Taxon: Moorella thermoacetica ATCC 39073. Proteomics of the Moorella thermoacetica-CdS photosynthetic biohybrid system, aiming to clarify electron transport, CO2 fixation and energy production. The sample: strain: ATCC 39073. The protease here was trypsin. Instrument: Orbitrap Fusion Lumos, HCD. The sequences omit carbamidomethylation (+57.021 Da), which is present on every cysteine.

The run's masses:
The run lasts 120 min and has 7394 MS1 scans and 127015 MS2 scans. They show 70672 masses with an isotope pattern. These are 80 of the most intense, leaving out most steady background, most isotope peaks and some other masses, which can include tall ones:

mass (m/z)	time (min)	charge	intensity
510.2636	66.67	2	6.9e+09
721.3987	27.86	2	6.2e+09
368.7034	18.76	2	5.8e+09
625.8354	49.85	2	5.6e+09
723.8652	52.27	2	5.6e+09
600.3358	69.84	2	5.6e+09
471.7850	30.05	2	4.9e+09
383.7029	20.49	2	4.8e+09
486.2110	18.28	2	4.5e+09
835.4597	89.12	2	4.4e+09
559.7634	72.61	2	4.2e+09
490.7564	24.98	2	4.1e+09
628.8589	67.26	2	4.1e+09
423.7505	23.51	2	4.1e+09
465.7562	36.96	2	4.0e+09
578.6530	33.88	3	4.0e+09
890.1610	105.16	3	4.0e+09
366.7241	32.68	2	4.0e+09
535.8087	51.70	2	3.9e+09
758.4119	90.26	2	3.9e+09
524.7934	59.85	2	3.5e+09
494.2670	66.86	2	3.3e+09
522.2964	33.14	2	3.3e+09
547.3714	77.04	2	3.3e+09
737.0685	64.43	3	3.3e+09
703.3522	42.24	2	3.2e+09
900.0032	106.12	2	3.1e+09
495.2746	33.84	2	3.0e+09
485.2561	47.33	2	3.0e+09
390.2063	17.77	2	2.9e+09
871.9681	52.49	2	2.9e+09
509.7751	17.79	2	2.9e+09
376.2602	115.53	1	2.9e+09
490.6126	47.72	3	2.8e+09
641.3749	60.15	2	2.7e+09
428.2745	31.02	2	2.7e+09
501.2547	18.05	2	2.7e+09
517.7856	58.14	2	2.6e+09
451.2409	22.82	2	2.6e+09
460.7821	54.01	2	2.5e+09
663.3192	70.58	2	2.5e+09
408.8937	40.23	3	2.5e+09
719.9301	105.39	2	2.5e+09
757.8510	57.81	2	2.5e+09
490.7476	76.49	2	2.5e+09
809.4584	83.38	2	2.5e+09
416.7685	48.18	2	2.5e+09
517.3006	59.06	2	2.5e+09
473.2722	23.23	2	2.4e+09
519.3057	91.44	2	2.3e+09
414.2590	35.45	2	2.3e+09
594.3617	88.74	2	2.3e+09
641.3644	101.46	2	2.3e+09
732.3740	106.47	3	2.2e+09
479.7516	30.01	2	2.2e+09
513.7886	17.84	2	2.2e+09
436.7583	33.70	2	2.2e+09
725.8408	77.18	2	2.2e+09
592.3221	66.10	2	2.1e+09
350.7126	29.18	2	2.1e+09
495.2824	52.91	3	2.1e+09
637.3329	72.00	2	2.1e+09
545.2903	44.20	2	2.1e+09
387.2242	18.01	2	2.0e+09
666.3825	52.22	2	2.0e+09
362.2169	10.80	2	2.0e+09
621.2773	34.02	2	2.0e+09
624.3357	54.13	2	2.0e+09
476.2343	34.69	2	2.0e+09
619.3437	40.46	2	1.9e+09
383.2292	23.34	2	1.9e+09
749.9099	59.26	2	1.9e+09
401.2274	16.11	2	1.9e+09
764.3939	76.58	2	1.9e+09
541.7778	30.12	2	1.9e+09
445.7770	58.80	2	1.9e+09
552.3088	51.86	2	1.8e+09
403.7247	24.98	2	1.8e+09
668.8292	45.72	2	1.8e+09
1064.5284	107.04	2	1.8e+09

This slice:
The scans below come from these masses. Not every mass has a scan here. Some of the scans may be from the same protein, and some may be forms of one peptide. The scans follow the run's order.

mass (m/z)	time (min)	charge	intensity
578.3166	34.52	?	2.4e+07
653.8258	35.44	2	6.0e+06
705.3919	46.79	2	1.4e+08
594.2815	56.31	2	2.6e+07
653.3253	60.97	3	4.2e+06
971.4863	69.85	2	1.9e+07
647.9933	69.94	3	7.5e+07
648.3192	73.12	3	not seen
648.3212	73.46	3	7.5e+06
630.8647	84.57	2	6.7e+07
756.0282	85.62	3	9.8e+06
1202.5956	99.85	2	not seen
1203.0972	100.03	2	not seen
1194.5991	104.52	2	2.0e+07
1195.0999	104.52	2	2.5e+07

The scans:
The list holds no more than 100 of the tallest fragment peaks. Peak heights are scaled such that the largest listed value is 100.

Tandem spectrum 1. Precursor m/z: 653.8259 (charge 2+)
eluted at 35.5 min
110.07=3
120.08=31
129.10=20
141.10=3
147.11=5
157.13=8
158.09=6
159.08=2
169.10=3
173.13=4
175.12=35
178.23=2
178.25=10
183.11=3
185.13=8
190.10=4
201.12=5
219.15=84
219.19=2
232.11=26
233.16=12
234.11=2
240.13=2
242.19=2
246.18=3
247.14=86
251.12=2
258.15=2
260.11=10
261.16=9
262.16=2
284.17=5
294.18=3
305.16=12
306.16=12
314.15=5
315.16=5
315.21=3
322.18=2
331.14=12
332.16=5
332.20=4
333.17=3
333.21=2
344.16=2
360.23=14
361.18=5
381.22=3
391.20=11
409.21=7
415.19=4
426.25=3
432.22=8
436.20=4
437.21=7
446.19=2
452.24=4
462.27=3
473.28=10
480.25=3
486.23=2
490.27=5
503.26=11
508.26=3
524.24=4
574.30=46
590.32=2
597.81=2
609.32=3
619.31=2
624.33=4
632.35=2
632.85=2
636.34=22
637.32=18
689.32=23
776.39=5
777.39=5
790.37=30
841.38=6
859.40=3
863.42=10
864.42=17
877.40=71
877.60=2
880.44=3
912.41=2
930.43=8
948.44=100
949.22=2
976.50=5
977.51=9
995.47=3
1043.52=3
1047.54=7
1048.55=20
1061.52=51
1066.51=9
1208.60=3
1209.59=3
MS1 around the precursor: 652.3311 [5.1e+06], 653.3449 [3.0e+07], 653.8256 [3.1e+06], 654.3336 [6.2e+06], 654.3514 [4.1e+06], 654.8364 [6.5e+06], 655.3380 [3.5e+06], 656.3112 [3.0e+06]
Fragment matches:
mz,ion
175.12,y1 +R
473.28,y4 +GLQ
776.39,y7 +STD
863.42,y8 +S
432.22,y8 2+
976.50,y9 +L
1047.54,y10 +A
260.11,b2 +CV
331.14,b3 +A
158.09,y1-NH3
480.25,y9-NH3 2+
232.11,a2
Rank 1: CVALSSTDGLQR
ID confidence: 90%
Protein: ATP synthase subunit beta (atpD, Q2RFX9)
Probable co-eluting peptide: VFIASTDAAAGER (2+), giving b2 247.14, b3 360.23, y3 361.18, y5 503.26, y6 574.30, y7 689.32, y8 790.37, y9 877.40, y10 948.44, y11 1061.52

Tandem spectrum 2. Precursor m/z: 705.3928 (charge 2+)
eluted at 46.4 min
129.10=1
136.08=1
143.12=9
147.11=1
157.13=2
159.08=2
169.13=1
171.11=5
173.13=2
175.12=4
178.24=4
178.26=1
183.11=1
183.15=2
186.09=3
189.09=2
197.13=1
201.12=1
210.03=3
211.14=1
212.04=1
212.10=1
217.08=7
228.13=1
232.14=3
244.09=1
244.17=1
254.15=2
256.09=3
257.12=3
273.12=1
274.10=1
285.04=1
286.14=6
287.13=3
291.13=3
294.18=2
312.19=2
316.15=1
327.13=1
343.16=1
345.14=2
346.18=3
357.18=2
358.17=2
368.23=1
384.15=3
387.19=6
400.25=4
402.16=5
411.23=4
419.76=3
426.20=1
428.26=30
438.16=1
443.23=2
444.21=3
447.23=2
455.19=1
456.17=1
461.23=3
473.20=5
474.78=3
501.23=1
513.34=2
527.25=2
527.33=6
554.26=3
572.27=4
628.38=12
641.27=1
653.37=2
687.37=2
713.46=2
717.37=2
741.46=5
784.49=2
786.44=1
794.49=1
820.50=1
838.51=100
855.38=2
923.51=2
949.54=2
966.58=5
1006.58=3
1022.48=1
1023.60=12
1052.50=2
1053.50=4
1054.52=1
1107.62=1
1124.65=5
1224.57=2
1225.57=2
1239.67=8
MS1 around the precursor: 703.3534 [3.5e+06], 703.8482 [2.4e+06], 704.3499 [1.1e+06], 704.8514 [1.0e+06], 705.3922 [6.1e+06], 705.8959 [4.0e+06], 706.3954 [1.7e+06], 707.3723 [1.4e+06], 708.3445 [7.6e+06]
Fragment matches:
mz,ion
175.12,y1 +R
232.14,y2 +G
428.26,y4 +PV
527.33,y5 +V
628.38,y6 +T
741.46,y7 +I
838.51,y8 +P
419.76,y8 2+
966.58,y9 +Q
1023.60,y10 +G
1124.65,y11 +T
1239.67,y12 +D
171.11,b2 +AV
286.14,b3 +D
387.19,b4 +T
444.21,b5 +G
572.27,b6 +Q
411.23,y4-NH3
820.50,y8-H2O
949.54,y9-NH3
474.78,y9-H2O 2+
1107.62,y11-NH3
426.20,b5-H2O
554.26,b6-H2O
143.12,a2
159.08,int. TG
169.13,int. VP-CO
173.13,int. TV-CO
183.11,int. TV-H2O
183.15,int. PI-CO
186.09,int. GQ
189.09,int. DT-CO
197.13,int. VP
201.12,int. TV
211.14,int. PI
217.08,int. DT
254.15,int. PVG
256.09,int. DTG-H2O
274.10,int. DTG
287.13,int. TGQ
294.18,int. PIT-H2O
312.19,int. PIT
316.15,int. VDT
402.16,int. DTGQ
Rank 1: AVDTGQPITVPVGR
ID confidence: 99%
Protein: ATP synthase subunit beta (atpD, Q2RFX9)

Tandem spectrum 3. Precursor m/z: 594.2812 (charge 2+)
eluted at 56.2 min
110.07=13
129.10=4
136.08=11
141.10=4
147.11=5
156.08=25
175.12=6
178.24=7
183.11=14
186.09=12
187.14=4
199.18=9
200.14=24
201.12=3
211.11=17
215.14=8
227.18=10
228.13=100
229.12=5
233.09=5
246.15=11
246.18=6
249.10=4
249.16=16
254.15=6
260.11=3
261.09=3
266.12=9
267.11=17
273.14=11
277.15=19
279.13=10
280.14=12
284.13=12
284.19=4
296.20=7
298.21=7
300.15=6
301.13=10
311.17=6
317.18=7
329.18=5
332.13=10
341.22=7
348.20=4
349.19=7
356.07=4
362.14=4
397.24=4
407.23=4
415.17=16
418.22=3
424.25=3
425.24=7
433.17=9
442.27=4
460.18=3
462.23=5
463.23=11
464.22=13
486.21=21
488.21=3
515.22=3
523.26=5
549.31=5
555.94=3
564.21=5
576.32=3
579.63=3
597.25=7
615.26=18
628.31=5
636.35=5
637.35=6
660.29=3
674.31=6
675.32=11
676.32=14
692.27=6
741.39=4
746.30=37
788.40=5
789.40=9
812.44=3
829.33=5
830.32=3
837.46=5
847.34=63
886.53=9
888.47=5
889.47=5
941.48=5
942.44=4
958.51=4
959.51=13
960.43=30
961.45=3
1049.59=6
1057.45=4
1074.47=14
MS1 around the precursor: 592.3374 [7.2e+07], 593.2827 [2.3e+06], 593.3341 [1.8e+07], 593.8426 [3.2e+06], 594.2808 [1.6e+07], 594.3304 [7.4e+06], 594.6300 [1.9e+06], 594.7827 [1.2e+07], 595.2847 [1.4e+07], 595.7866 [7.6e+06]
Fragment matches:
mz,ion
156.08,y1 +H
284.13,y2 +Q
415.17,y3 +M
486.21,y4 +A
615.26,y5 +E
746.30,y6 +M
847.34,y7 +T
960.43,y8 +I
1074.47,y9 +N
228.13,b2 +IN
341.22,b3 +I
442.27,b4 +T
266.12,y2-H2O
267.11,y2-NH3
597.25,y5-H2O
829.33,y7-H2O
830.32,y7-NH3
1057.45,y9-NH3
211.11,b2-NH3
424.25,b4-H2O
425.24,b4-NH3
200.14,a2
187.14,int. IT-CO
215.14,int. IT
233.09,int. TM
260.11,int. MQ
261.09,int. ME
311.17,int. NIT-H2O
329.18,int. NIT
332.13,int. MEA
362.14,int. TME
433.17,int. TMEA
110.07,imm(H)
Rank 1: INITMEAMQH
ID confidence: 99%
Protein: ATP synthase subunit beta (atpD, Q2RFX9)

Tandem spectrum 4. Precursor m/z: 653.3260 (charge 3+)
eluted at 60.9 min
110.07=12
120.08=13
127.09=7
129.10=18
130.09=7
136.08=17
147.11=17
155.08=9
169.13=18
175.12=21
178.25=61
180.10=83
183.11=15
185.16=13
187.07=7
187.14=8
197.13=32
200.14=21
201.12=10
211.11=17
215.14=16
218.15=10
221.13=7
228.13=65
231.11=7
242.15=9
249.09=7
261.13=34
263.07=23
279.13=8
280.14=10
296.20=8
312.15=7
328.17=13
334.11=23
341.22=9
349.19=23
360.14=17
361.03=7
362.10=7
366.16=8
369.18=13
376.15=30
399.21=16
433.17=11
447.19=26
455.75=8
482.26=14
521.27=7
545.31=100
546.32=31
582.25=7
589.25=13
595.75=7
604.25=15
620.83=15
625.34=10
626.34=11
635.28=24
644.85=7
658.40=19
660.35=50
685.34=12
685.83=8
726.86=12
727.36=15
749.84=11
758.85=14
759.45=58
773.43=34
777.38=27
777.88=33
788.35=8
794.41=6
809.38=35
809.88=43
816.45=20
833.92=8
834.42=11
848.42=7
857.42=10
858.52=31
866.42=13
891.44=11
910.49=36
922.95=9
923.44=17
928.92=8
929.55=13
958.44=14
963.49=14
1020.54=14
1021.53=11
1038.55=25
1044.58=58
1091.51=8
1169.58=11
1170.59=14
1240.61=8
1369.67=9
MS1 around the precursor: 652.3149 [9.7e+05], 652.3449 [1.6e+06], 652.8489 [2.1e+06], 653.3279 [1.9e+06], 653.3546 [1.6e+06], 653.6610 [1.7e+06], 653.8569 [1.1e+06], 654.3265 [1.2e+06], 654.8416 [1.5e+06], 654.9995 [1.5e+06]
Fragment matches:
mz,ion
175.12,y1 +R
660.35,y6
773.43,y7 +L
910.49,y8 +H
455.75,y8 2+
1038.55,y9 +Q
1169.58,y10 +M
1240.61,y11 +A
1369.67,y12 +E
685.34,y12 2+
758.85,y13 2+ +M(ox)
809.38,y14 2+ +T
922.95,y16 2+ +NI
228.13,b2 +IN
341.22,b3 +I
1020.54,y9-H2O
1021.53,y9-NH3
726.86,y13-CH4SO 2+
749.84,y13-H2O 2+
777.38,y14-CH4SO 2+
857.42,y15-NH3 2+
211.11,b2-NH3
200.14,a2
110.07,imm(H)
727.36,y13-CH4SO 2+ isotope
777.88,y14-CH4SO 2+ isotope
809.88,y14 2+ isotope
1170.59,y10 isotope
Rank 1: INITM(ox)EAMQHLGNNTVR
ID confidence: 99%
Protein: ATP synthase subunit beta (atpD, Q2RFX9)
Probable co-eluting peptide: IM(ox)DAVTIPVMAK (2+), giving y1 147.11, y2 218.15, b2 261.13, y3 349.19, b3 376.15, b4 447.19, y5 545.31, y6 658.40, y9 929.55, y10 1044.58

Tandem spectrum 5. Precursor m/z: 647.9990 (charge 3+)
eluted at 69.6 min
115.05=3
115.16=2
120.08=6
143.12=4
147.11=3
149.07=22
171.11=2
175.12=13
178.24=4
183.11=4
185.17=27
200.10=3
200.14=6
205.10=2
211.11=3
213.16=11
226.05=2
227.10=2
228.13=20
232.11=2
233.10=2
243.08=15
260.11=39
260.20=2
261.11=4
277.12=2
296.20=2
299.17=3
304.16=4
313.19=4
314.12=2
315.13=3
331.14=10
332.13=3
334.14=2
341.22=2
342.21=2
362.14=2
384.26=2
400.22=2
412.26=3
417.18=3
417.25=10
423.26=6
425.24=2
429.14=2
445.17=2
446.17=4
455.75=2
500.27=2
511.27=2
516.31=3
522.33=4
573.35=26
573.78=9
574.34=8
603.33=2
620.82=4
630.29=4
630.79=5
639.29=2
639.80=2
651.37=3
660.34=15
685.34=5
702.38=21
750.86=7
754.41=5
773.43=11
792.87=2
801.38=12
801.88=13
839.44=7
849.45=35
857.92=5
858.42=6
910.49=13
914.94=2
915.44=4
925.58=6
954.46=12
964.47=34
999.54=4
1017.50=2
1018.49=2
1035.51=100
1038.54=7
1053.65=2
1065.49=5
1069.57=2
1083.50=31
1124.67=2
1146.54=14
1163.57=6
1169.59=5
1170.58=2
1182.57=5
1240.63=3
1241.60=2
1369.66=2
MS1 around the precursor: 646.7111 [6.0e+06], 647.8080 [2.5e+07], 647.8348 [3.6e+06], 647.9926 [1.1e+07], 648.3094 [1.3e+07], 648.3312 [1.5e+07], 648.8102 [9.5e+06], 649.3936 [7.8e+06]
Relative to scan 4, this peptide measures about 15.98 Da lighter. The peaks in common include scan 4's y7, y8, y8 2+, y9, y10, y11, y12 and y12 2+. Shifted by that mass, divided by the ion's charge: scan 4's y13 2+ to 750.86, y14 2+ to 801.38.
Fragment matches:
mz,ion
175.12,y1 +R
660.34,y6
773.43,y7 +L
910.49,y8 +H
455.75,y8 2+
1038.54,y9 +Q
1169.59,y10 +M
1240.63,y11 +A
620.82,y11 2+
1369.66,y12 +E
685.34,y12 2+
750.86,y13 2+ +M
801.38,y14 2+ +T
857.92,y15 2+ +I
914.94,y16 2+ +N
228.13,b2 +IN
341.22,b3 +I
511.27,y9-NH3 2+
792.87,y14-NH3 2+
211.11,b2-NH3
425.24,b4-NH3
200.14,a2
801.88,y14 2+ isotope
858.42,y15 2+ isotope
915.44,y16 2+ isotope
Rank 1: INITMEAMQHLGNNTVR
ID confidence: 90%
Protein: ATP synthase subunit beta (atpD, Q2RFX9)
Probable co-eluting peptide: MQADFEGVLER (2+), giving b2 260.11, y2 304.16, b3 331.14, y3 417.25, b4 446.17, y4 516.31, y6 702.38, y7 849.45, y8 964.47, y9 1035.51, y10 1163.57

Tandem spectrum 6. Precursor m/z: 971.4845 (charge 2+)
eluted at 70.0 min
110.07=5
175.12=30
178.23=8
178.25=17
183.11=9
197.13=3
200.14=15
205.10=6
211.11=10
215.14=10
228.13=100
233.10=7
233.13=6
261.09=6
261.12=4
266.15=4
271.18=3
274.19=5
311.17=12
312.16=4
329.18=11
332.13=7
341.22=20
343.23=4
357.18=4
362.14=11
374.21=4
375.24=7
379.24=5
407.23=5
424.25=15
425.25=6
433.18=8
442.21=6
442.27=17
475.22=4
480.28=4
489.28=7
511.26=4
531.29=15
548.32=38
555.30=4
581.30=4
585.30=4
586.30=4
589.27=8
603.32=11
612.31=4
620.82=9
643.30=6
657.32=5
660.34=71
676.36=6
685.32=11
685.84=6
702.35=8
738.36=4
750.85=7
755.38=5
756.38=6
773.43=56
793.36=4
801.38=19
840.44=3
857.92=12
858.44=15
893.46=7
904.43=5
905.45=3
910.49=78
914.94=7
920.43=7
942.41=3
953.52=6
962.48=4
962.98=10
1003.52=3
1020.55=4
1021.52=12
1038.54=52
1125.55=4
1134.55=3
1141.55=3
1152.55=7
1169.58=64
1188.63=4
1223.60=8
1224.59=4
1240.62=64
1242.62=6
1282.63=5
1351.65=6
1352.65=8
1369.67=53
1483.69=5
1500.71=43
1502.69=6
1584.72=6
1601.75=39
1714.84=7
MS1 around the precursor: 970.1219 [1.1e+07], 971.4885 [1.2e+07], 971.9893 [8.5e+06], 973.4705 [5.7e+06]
The same neutral mass as scan 5, at another charge and at about the same time. The peaks in common include scan 5's y10, y11, y11 2+, y12, y13 2+, y14 2+, y15 2+ and y16 2+.
Fragment matches:
mz,ion
175.12,y1 +R
274.19,y2 +V
375.24,y3 +T
489.28,y4 +N
603.32,y5 +N
660.34,y6 +G
773.43,y7 +L
910.49,y8 +H
1038.54,y9 +Q
1169.58,y10 +M
585.30,y10 2+
1240.62,y11 +A
620.82,y11 2+
1369.67,y12 +E
1500.71,y13 +M
750.85,y13 2+
1601.75,y14 +T
801.38,y14 2+
1714.84,y15 +I
857.92,y15 2+
914.94,y16 2+ +N
228.13,b2 +IN
341.22,b3 +I
442.27,b4 +T
702.35,b6 +ME
904.43,b8 +AM
1282.63,b11 +QHL
586.30,y5-NH3
893.46,y8-NH3
1021.52,y9-NH3
511.26,y9-NH3 2+
1152.55,y10-NH3
1223.60,y11-NH3
612.31,y11-NH3 2+
1351.65,y12-H2O
1352.65,y12-NH3
1483.69,y13-NH3
1584.72,y14-NH3
211.11,b2-NH3
424.25,b4-H2O
555.30,b5-H2O
755.38,b7-H2O
200.14,a2
962.48,p-H2O 2+
962.98,p-NH3 2+
197.13,int. IT-H2O
205.10,int. TM-CO
215.14,int. IT
233.10,int. TM
261.09,int. ME
311.17,int. NIT-H2O
329.18,int. NIT
332.13,int. MEA
433.18,int. TMEA
475.22,int. ITME
110.07,imm(H)
Rank 1: INITMEAMQHLGNNTVR
ID confidence: 99%
Protein: ATP synthase subunit beta (atpD, Q2RFX9)

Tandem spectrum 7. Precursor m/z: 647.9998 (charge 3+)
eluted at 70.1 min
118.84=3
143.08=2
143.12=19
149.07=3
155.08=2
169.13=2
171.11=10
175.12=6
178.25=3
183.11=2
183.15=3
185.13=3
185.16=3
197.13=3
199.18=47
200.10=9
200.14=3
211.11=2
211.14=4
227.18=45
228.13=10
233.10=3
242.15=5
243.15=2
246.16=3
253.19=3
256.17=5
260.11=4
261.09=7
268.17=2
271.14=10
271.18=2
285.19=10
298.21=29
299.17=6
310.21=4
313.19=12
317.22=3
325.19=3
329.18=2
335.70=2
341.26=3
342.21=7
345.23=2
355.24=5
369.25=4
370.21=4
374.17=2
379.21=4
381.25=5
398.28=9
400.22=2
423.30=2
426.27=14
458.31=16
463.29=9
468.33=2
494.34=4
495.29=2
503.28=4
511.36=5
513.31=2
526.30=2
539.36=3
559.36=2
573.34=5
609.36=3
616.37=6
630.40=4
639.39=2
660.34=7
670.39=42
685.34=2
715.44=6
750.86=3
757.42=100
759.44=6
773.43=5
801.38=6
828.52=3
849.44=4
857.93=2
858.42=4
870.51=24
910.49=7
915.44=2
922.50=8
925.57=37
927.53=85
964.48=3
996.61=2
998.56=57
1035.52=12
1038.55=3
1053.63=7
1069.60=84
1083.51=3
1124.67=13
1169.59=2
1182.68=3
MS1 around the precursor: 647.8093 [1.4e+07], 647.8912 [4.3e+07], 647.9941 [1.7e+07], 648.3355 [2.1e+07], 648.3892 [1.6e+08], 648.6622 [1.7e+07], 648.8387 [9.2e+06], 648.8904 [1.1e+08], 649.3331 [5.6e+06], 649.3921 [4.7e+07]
Same precursor as scan 5 and at about the same time. Recurring here: scan 5's y7, y8, y9, y10, y12 2+, y13 2+, y14 2+ and y15 2+.
Fragment matches:
mz,ion
175.12,y1 +R
660.34,y6
773.43,y7 +L
910.49,y8 +H
1038.55,y9 +Q
1169.59,y10 +M
685.34,y12 2+ +EA
750.86,y13 2+ +M
801.38,y14 2+ +T
857.93,y15 2+ +I
228.13,b2 +IN
211.11,b2-NH3
200.14,a2
858.42,y15 2+ isotope
Rank 1: INITMEAMQHLGNNTVR
ID confidence: 90%
Protein: ATP synthase subunit beta (atpD, Q2RFX9)

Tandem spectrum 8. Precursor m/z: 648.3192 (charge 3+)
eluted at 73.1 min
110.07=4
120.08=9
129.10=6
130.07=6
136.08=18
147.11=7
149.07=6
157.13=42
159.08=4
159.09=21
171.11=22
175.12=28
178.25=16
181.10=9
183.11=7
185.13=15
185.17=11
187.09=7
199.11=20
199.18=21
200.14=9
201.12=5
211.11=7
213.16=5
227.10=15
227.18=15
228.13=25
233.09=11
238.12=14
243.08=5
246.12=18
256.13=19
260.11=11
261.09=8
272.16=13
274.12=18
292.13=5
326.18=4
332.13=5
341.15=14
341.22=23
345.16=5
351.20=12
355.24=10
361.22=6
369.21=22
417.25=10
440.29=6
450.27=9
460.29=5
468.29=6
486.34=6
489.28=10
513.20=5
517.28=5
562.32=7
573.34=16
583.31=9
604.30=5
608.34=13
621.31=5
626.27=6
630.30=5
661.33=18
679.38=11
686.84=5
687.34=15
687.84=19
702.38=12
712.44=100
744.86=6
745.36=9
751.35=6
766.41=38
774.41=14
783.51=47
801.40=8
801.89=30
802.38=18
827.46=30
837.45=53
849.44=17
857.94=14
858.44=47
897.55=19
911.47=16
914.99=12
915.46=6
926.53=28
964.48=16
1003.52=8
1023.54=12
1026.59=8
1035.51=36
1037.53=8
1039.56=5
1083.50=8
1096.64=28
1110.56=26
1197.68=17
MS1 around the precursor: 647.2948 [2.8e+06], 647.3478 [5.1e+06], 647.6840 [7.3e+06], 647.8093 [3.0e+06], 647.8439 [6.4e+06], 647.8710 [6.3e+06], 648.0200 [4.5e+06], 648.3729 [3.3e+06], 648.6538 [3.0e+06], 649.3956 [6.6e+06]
Relative to scan 7, the neutral mass is about 0.96 Da heavier. Recurring here: that scan's b2 and y1. Moved by the same mass, divided by the ion's charge: scan 7's y13 2+ to 751.35.
Fragment matches:
mz,ion
175.12,y1 +R
489.28,y4 +NTV
604.30,y5 +N(deam)
661.33,y6 +G
774.41,y7 +L
911.47,y8 +H
621.31,y11 2+ +AMQ
751.35,y13 2+ +ME
228.13,b2 +IN
341.22,b3 +I
211.11,b2-NH3
200.14,a2
110.07,imm(H)
Rank 1: INITMEAMQHLGN(deam)NTVR
ID confidence: 85%
Also possible: another sequence or form (confidence 15%)
Protein: ATP synthase subunit beta (atpD, Q2RFX9)

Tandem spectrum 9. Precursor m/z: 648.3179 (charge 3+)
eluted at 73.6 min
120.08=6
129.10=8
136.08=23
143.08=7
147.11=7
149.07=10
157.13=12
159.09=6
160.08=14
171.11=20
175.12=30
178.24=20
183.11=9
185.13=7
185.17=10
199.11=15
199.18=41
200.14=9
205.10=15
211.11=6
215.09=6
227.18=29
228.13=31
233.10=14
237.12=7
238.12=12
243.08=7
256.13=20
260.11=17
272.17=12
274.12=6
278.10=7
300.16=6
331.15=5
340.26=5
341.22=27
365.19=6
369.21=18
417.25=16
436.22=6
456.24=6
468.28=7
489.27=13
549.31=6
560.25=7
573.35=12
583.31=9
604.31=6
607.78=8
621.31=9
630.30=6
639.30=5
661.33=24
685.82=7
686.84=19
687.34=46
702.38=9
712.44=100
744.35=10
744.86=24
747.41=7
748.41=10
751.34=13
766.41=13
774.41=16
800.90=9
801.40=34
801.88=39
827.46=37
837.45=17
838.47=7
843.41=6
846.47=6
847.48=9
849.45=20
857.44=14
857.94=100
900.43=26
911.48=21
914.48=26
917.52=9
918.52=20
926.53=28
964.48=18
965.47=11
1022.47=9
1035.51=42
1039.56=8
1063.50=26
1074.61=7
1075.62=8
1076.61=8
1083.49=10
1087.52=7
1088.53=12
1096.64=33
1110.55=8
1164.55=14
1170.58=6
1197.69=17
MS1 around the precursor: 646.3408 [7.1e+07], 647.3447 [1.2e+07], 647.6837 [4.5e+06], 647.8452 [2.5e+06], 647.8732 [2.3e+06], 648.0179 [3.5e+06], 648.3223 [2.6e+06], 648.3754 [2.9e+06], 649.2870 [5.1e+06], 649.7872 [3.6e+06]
The same precursor as scan 8. The peaks in common include that scan's y1, y4, y5, y6, y7, y8, y11 2+ and y13 2+.
Fragment matches:
mz,ion
175.12,y1 +R
489.27,y4 +NTV
604.31,y5 +N(deam)
661.33,y6 +G
774.41,y7 +L
911.48,y8 +H
456.24,y8 2+
1170.58,y10 +MQ
621.31,y11 2+ +A
685.82,y12 2+ +E
751.34,y13 2+ +M
801.88,y14 2+ +T
228.13,b2 +IN
341.22,b3 +I
211.11,b2-NH3
200.14,a2
Rank 1: INITMEAMQHLGN(deam)NTVR
ID confidence: 90%
Also possible: INITMEAMQHLGNN(deam)TVR (confidence 5%)
Protein: ATP synthase subunit beta (atpD, Q2RFX9)

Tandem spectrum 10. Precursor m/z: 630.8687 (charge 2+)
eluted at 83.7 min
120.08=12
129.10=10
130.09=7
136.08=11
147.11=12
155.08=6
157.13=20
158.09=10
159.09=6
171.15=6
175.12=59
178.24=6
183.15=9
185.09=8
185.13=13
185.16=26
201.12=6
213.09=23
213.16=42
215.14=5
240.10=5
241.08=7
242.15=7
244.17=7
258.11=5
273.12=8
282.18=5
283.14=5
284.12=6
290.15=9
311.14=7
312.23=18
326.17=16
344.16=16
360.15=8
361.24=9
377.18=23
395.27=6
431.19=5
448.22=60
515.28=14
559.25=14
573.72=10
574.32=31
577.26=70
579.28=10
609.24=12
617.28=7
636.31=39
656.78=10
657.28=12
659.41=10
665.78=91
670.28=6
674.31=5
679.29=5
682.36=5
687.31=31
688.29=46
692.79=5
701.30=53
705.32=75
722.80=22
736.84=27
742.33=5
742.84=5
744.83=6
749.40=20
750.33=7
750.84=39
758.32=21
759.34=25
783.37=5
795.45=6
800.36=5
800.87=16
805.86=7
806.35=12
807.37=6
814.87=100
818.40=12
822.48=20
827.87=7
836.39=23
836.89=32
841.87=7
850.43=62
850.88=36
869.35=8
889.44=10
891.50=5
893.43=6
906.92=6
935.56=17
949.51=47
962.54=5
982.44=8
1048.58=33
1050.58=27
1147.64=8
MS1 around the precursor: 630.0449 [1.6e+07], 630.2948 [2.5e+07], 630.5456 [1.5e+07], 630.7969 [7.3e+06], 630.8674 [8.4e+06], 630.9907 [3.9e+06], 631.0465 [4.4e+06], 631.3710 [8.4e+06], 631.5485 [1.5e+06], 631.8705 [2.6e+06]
Fragment matches:
mz,ion
147.11,y1 +K
361.24,y3 +TI
659.41,y6 +NAI
822.48,y7 +Y
935.56,y8 +L
1050.58,y9 +D
1147.64,y10 +P
574.32,y10 2+
326.17,b3 +LPD
129.10,y1-H2O
130.09,y1-NH3
183.15,a2
136.08,imm(Y)
Rank 1: LPDLYNAITIK
ID confidence: 90%
Protein: ATP synthase subunit beta (atpD, Q2RFX9)
Probable co-eluting peptide: VLVVTIGAFGER (2+), giving y1 175.12, b2 213.16, b3 312.23, y6 636.31, y7 749.40, y9 949.51, y10 1048.58

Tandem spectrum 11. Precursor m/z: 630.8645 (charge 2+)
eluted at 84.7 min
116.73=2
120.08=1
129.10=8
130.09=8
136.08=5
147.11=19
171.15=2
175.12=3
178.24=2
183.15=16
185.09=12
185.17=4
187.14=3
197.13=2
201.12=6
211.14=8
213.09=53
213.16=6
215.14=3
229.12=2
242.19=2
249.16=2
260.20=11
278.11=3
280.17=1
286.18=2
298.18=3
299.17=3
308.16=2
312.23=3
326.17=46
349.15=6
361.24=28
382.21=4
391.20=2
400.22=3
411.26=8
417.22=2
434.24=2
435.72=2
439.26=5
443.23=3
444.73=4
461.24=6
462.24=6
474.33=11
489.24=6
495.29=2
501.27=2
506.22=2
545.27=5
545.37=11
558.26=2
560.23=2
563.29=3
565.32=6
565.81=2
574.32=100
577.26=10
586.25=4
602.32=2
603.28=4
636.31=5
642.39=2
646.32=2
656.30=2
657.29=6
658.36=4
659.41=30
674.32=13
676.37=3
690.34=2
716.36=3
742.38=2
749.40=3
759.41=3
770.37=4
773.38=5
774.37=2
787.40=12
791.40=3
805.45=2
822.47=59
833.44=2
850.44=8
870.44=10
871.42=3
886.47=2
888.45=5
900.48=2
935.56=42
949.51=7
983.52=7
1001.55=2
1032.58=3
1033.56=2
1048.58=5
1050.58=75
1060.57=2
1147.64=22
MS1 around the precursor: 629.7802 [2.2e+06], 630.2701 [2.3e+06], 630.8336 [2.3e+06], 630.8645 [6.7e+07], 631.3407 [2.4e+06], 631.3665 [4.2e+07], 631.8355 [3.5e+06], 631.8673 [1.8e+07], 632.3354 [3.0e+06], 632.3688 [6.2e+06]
Same precursor as scan 10. Recurring here: scan 10's y1, y3, y6, y7, y8, y9, y10 and y10 2+.
Fragment matches:
mz,ion
147.11,y1 +K
260.20,y2 +I
361.24,y3 +T
474.33,y4 +I
545.37,y5 +A
659.41,y6 +N
822.47,y7 +Y
935.56,y8 +L
1050.58,y9 +D
1147.64,y10 +P
574.32,y10 2+
211.14,b2 +LP
326.17,b3 +D
439.26,b4 +L
602.32,b5 +Y
716.36,b6 +N
787.40,b7 +A
900.48,b8 +I
129.10,y1-H2O
130.09,y1-NH3
242.19,y2-H2O
642.39,y6-NH3
805.45,y7-NH3
1032.58,y9-H2O
1033.56,y9-NH3
565.32,y10-H2O 2+
565.81,y10-NH3 2+
308.16,b3-H2O
770.37,b7-NH3
983.52,b9-H2O
183.15,a2
298.18,a3
411.26,a4
759.41,a7
185.09,int. PD-CO
187.14,int. IT-CO
197.13,int. IT-H2O
201.12,int. DL-CO
213.09,int. PD
215.14,int. IT
229.12,int. DL
278.11,int. YN
286.18,int. AIT
299.17,int. NAI
349.15,int. YNA
391.20,int. LYN
400.22,int. NAIT
462.24,int. LYNA
489.24,int. PDLY
506.22,int. DLYN
603.28,int. PDLYN
674.32,int. PDLYNA
136.08,imm(Y)
Rank 1: LPDLYNAITIK
ID confidence: 99%
Protein: ATP synthase subunit beta (atpD, Q2RFX9)

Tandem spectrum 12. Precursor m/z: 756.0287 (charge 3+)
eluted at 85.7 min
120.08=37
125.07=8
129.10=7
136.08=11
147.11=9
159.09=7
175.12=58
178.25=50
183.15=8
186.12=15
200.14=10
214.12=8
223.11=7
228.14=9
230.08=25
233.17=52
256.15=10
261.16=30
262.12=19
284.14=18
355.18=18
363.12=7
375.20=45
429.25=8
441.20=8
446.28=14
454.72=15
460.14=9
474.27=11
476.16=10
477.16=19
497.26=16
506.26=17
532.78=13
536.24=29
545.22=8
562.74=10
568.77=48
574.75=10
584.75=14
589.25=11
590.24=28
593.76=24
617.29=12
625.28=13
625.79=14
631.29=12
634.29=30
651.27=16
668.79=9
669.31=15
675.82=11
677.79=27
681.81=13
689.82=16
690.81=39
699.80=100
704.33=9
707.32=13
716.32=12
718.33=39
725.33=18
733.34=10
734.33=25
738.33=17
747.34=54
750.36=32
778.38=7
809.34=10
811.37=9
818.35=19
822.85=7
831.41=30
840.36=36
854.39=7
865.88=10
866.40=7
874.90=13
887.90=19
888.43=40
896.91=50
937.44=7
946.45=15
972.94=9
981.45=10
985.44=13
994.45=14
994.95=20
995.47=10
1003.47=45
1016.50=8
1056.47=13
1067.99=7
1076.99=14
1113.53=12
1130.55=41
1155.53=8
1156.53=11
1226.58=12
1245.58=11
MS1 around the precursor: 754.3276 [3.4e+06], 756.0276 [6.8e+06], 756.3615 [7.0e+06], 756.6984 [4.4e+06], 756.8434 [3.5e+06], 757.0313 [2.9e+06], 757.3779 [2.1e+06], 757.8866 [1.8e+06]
Fragment matches:
mz,ion
175.12,y1 +R
506.26,y4 +TTE
831.41,y7 +PVE
888.43,y8 +G
1016.50,y9 +Q
1130.55,y10 +N
1245.58,y11 +D
840.36,y15 2+
896.91,y16 2+ +L
946.45,y17 2+ +V
631.29,y17 3+
1003.47,y18 2+ +N
669.31,y18 3+
1076.99,y19 2+ +F
718.33,y19 3+
261.16,b2 +LF
375.20,b3 +N
474.27,b4 +V
811.37,b7 +LGE(ca)
617.29,y5-H2O
1113.53,y10-NH3
887.90,y16-H2O 2+
937.44,y17-H2O 2+
994.45,y18-H2O 2+
994.95,y18-NH3 2+
1067.99,y19-H2O 2+
233.17,a2
446.28,a4
750.36,p-NH3 3+
120.08,imm(F)
Rank 1: LFNVLGEPIDNQGPVETTER, carrying a calcium ion in place of two protons (+37.947 Da) at an undetermined site
ID confidence: 90%
Protein: ATP synthase subunit beta (atpD, Q2RFX9)

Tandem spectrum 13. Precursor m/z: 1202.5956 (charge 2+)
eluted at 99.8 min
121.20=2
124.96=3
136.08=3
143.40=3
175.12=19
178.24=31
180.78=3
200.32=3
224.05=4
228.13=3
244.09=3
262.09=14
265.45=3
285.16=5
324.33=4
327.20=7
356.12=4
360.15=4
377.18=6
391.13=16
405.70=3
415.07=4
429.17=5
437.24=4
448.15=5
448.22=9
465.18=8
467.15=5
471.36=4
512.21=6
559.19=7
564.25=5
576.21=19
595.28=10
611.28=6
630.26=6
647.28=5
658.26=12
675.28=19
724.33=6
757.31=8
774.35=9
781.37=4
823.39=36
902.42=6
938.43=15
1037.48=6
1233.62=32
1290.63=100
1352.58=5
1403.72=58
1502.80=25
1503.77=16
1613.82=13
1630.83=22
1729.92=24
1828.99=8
Fragment matches:
mz,ion
175.12,y1 +R
377.18,y3 +SD
448.22,y4 +A
595.28,y5 +F
724.33,y6 +E
823.39,y7 +V
938.43,y8 +D
1233.62,y11 +PVV
1290.63,y12 +G
1403.72,y13 +I
1502.80,y14 +V
1630.83,y15 +Q
1729.92,y16 +V
1828.99,y17 +V
262.09,b2 +M(ox)N
391.13,b3 +E
448.15,b4 +G
576.21,b5 +Q
675.28,b6 +V
774.35,b7 +V
360.15,y3-NH3
1613.82,y15-NH3
512.21,b5-CH4SO
559.19,b5-NH3
611.28,b6-CH4SO
658.26,b6-NH3
757.31,b7-NH3
647.28,a6
228.13,int. QV
285.16,int. GQV
327.20,int. QVV
429.17,int. NEGQ
Rank 1: M(ox)NEGQVVQVIGPVVDVEFASDR
ID confidence: 99%
Protein: ATP synthase subunit beta (atpD, Q2RFX9)

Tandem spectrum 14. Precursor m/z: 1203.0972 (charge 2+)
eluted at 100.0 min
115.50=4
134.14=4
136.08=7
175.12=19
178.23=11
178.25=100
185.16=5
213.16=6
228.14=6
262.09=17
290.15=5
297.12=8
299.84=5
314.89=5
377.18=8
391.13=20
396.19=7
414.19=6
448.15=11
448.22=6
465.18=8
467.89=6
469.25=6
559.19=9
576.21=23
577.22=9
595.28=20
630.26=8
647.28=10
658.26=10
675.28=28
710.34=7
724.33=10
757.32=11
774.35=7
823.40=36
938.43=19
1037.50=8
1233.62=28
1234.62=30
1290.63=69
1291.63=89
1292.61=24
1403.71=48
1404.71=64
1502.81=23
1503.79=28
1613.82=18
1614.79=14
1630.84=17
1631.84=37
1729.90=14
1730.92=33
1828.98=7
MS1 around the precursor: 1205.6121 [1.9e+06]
Fragment matches:
mz,ion
175.12,y1 +R
290.15,y2 +D
377.18,y3 +S
448.22,y4 +A
595.28,y5 +F
724.33,y6 +E
823.40,y7 +V
938.43,y8 +D
1037.50,y9 +V
1233.62,y11 +PV
1290.63,y12 +G
1403.71,y13 +I
1502.81,y14 +V
1630.84,y15 +Q
1729.90,y16 +V
1828.98,y17 +V
262.09,b2 +M(ox)N
391.13,b3 +E
448.15,b4 +G
576.21,b5 +Q
675.28,b6 +V
774.35,b7 +V
1613.82,y15-NH3
559.19,b5-NH3
658.26,b6-NH3
710.34,b7-CH4SO
757.32,b7-NH3
185.16,int. VI-CO
213.16,int. VI
228.14,int. QV
1234.62,y11 isotope
1291.63,y12 isotope
1404.71,y13 isotope
1631.84,y15 isotope
Rank 1: M(ox)NEGQVVQVIGPVVDVEFASDR as its M+1 isotope
ID confidence: 99%
Protein: ATP synthase subunit beta (atpD, Q2RFX9)

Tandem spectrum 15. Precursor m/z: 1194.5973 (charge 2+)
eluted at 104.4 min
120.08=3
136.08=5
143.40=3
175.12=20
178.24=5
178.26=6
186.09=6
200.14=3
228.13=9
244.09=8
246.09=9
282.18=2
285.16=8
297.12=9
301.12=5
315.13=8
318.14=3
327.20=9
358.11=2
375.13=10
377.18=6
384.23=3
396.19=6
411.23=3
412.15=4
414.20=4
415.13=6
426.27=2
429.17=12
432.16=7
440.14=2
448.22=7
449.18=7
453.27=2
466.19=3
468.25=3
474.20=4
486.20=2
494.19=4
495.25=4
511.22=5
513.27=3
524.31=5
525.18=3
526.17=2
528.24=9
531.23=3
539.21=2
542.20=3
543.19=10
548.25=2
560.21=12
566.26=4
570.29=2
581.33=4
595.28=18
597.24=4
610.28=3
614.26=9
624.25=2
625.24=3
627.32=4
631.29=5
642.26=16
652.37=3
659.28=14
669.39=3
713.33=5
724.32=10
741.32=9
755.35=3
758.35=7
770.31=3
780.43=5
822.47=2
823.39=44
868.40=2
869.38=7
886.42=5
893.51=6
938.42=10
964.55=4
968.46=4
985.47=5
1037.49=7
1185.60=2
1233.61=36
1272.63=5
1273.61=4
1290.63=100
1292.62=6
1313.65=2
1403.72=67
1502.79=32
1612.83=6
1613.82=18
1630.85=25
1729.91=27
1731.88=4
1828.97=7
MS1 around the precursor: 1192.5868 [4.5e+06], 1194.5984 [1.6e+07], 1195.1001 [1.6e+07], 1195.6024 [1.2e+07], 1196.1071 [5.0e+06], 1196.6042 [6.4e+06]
Compared with scan 13, this peptide measures about 16.00 Da lighter. Shared peaks include scan 13's y8, y11, y12, y13, y14, y15, y16 and y17. Shifted by that mass: scan 13's b2 to 246.09, b3 to 375.13, b4 to 432.16, b5 to 560.21, b6 to 659.28.
Fragment matches:
mz,ion
175.12,y1 +R
377.18,y3 +SD
448.22,y4 +A
595.28,y5 +F
724.32,y6 +E
823.39,y7 +V
938.42,y8 +D
1037.49,y9 +V
1233.61,y11 +PV
1290.63,y12 +G
1403.72,y13 +I
1502.79,y14 +V
1630.85,y15 +Q
1729.91,y16 +V
1828.97,y17 +V
246.09,b2 +MN
375.13,b3 +E
432.16,b4 +G
560.21,b5 +Q
659.28,b6 +V
758.35,b7 +V
886.42,b8 +Q
985.47,b9 +V
1272.63,y12-H2O
1273.61,y12-NH3
1612.83,y15-H2O
1613.82,y15-NH3
358.11,b3-NH3
415.13,b4-NH3
542.20,b5-H2O
543.19,b5-NH3
642.26,b6-NH3
741.32,b7-NH3
868.40,b8-H2O
869.38,b8-NH3
968.46,b9-NH3
631.29,a6
1185.60,p-H2O 2+
186.09,int. GQ
200.14,int. QV-CO
228.13,int. QV
244.09,int. NE
285.16,int. GQV
297.12,int. EGQ-H2O
301.12,int. NEG
315.13,int. EGQ
327.20,int. QVV
384.23,int. GQVV
411.23,int. PVVD
426.27,int. VVQV
429.17,int. NEGQ
120.08,imm(F)
Rank 1: MNEGQVVQVIGPVVDVEFASDR
ID confidence: 99%
Protein: ATP synthase subunit beta (atpD, Q2RFX9)

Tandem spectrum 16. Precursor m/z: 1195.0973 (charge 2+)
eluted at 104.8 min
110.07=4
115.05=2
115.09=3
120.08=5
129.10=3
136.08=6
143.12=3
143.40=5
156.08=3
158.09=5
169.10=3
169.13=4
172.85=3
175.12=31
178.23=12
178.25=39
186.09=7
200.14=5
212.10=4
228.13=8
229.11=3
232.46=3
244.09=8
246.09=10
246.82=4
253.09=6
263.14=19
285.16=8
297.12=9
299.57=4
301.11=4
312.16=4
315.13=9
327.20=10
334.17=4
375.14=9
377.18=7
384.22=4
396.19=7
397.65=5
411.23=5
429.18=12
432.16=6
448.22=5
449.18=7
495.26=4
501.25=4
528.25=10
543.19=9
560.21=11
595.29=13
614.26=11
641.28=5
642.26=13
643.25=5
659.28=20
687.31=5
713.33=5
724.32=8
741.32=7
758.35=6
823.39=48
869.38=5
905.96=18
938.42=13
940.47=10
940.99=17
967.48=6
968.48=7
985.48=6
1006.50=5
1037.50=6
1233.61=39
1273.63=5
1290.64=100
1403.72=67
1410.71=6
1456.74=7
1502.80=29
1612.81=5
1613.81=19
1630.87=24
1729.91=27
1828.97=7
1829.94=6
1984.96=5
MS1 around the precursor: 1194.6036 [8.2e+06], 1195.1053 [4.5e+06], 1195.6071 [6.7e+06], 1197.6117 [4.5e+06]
Fragment matches:
mz,ion
175.12,y1 +R
377.18,y3 +SD
448.22,y4 +A
595.29,y5 +F
724.32,y6 +E
823.39,y7 +V
938.42,y8 +D
1037.50,y9 +V
1233.61,y11 +PV
1290.64,y12 +G
1403.72,y13 +I
1502.80,y14 +V
1630.87,y15 +Q
1729.91,y16 +V
1828.97,y17 +V
246.09,b2 +MN
375.14,b3 +E
432.16,b4 +G
560.21,b5 +Q
659.28,b6 +V
758.35,b7 +V
985.48,b9 +QV
158.09,y1-NH3
1273.63,y12-NH3
1612.81,y15-H2O
1613.81,y15-NH3
543.19,b5-NH3
641.28,b6-H2O
642.26,b6-NH3
741.32,b7-NH3
869.38,b8-NH3
967.48,b9-H2O
186.09,int. GQ
200.14,int. QV-CO
228.13,int. QV
244.09,int. NE
285.16,int. GQV
297.12,int. EGQ-H2O
301.11,int. NEG
315.13,int. EGQ
327.20,int. QVV
384.22,int. GQVV
411.23,int. PVVD
120.08,imm(F)
968.48,b9-H2O isotope
Rank 1: MNEGQVVQVIGPVVDVEFASDR as its M+1 isotope
ID confidence: 99%
Protein: ATP synthase subunit beta (atpD, Q2RFX9)

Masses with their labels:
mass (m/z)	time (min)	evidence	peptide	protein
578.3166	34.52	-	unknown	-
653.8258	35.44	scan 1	CVALSSTDGLQR	atpD
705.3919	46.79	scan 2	AVDTGQPITVPVGR	atpD
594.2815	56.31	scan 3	INITMEAMQH	atpD
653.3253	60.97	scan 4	INITM(ox)EAMQHLGNNTVR	atpD
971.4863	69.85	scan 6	INITMEAMQHLGNNTVR	atpD
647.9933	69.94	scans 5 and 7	INITMEAMQHLGNNTVR	atpD
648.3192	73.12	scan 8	INITMEAMQHLGN(deam)NTVR	atpD
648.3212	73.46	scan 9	INITMEAMQHLGN(deam)NTVR (site uncertain)	atpD
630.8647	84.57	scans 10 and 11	LPDLYNAITIK	atpD
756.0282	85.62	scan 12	LFNVLGEPIDNQGPVETTER with a calcium ion in place of two protons (+37.947 Da) (unlocalised)	atpD
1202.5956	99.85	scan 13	M(ox)NEGQVVQVIGPVVDVEFASDR	atpD
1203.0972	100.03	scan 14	M(ox)NEGQVVQVIGPVVDVEFASDR as its M+1 isotope	atpD
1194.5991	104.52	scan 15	MNEGQVVQVIGPVVDVEFASDR	atpD
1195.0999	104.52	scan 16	MNEGQVVQVIGPVVDVEFASDR as its M+1 isotope	atpD

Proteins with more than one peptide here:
- Scans 1, 2, 3, 4, 5, 6, 7, 8, 9, 10, 11, 12, 13, 14, 15 and 16: 7 peptides of ATP synthase subunit beta (atpD, Q2RFX9). These scans cover residues 1-33, 37-65, 69-82 and 88-107 of its 462 residues.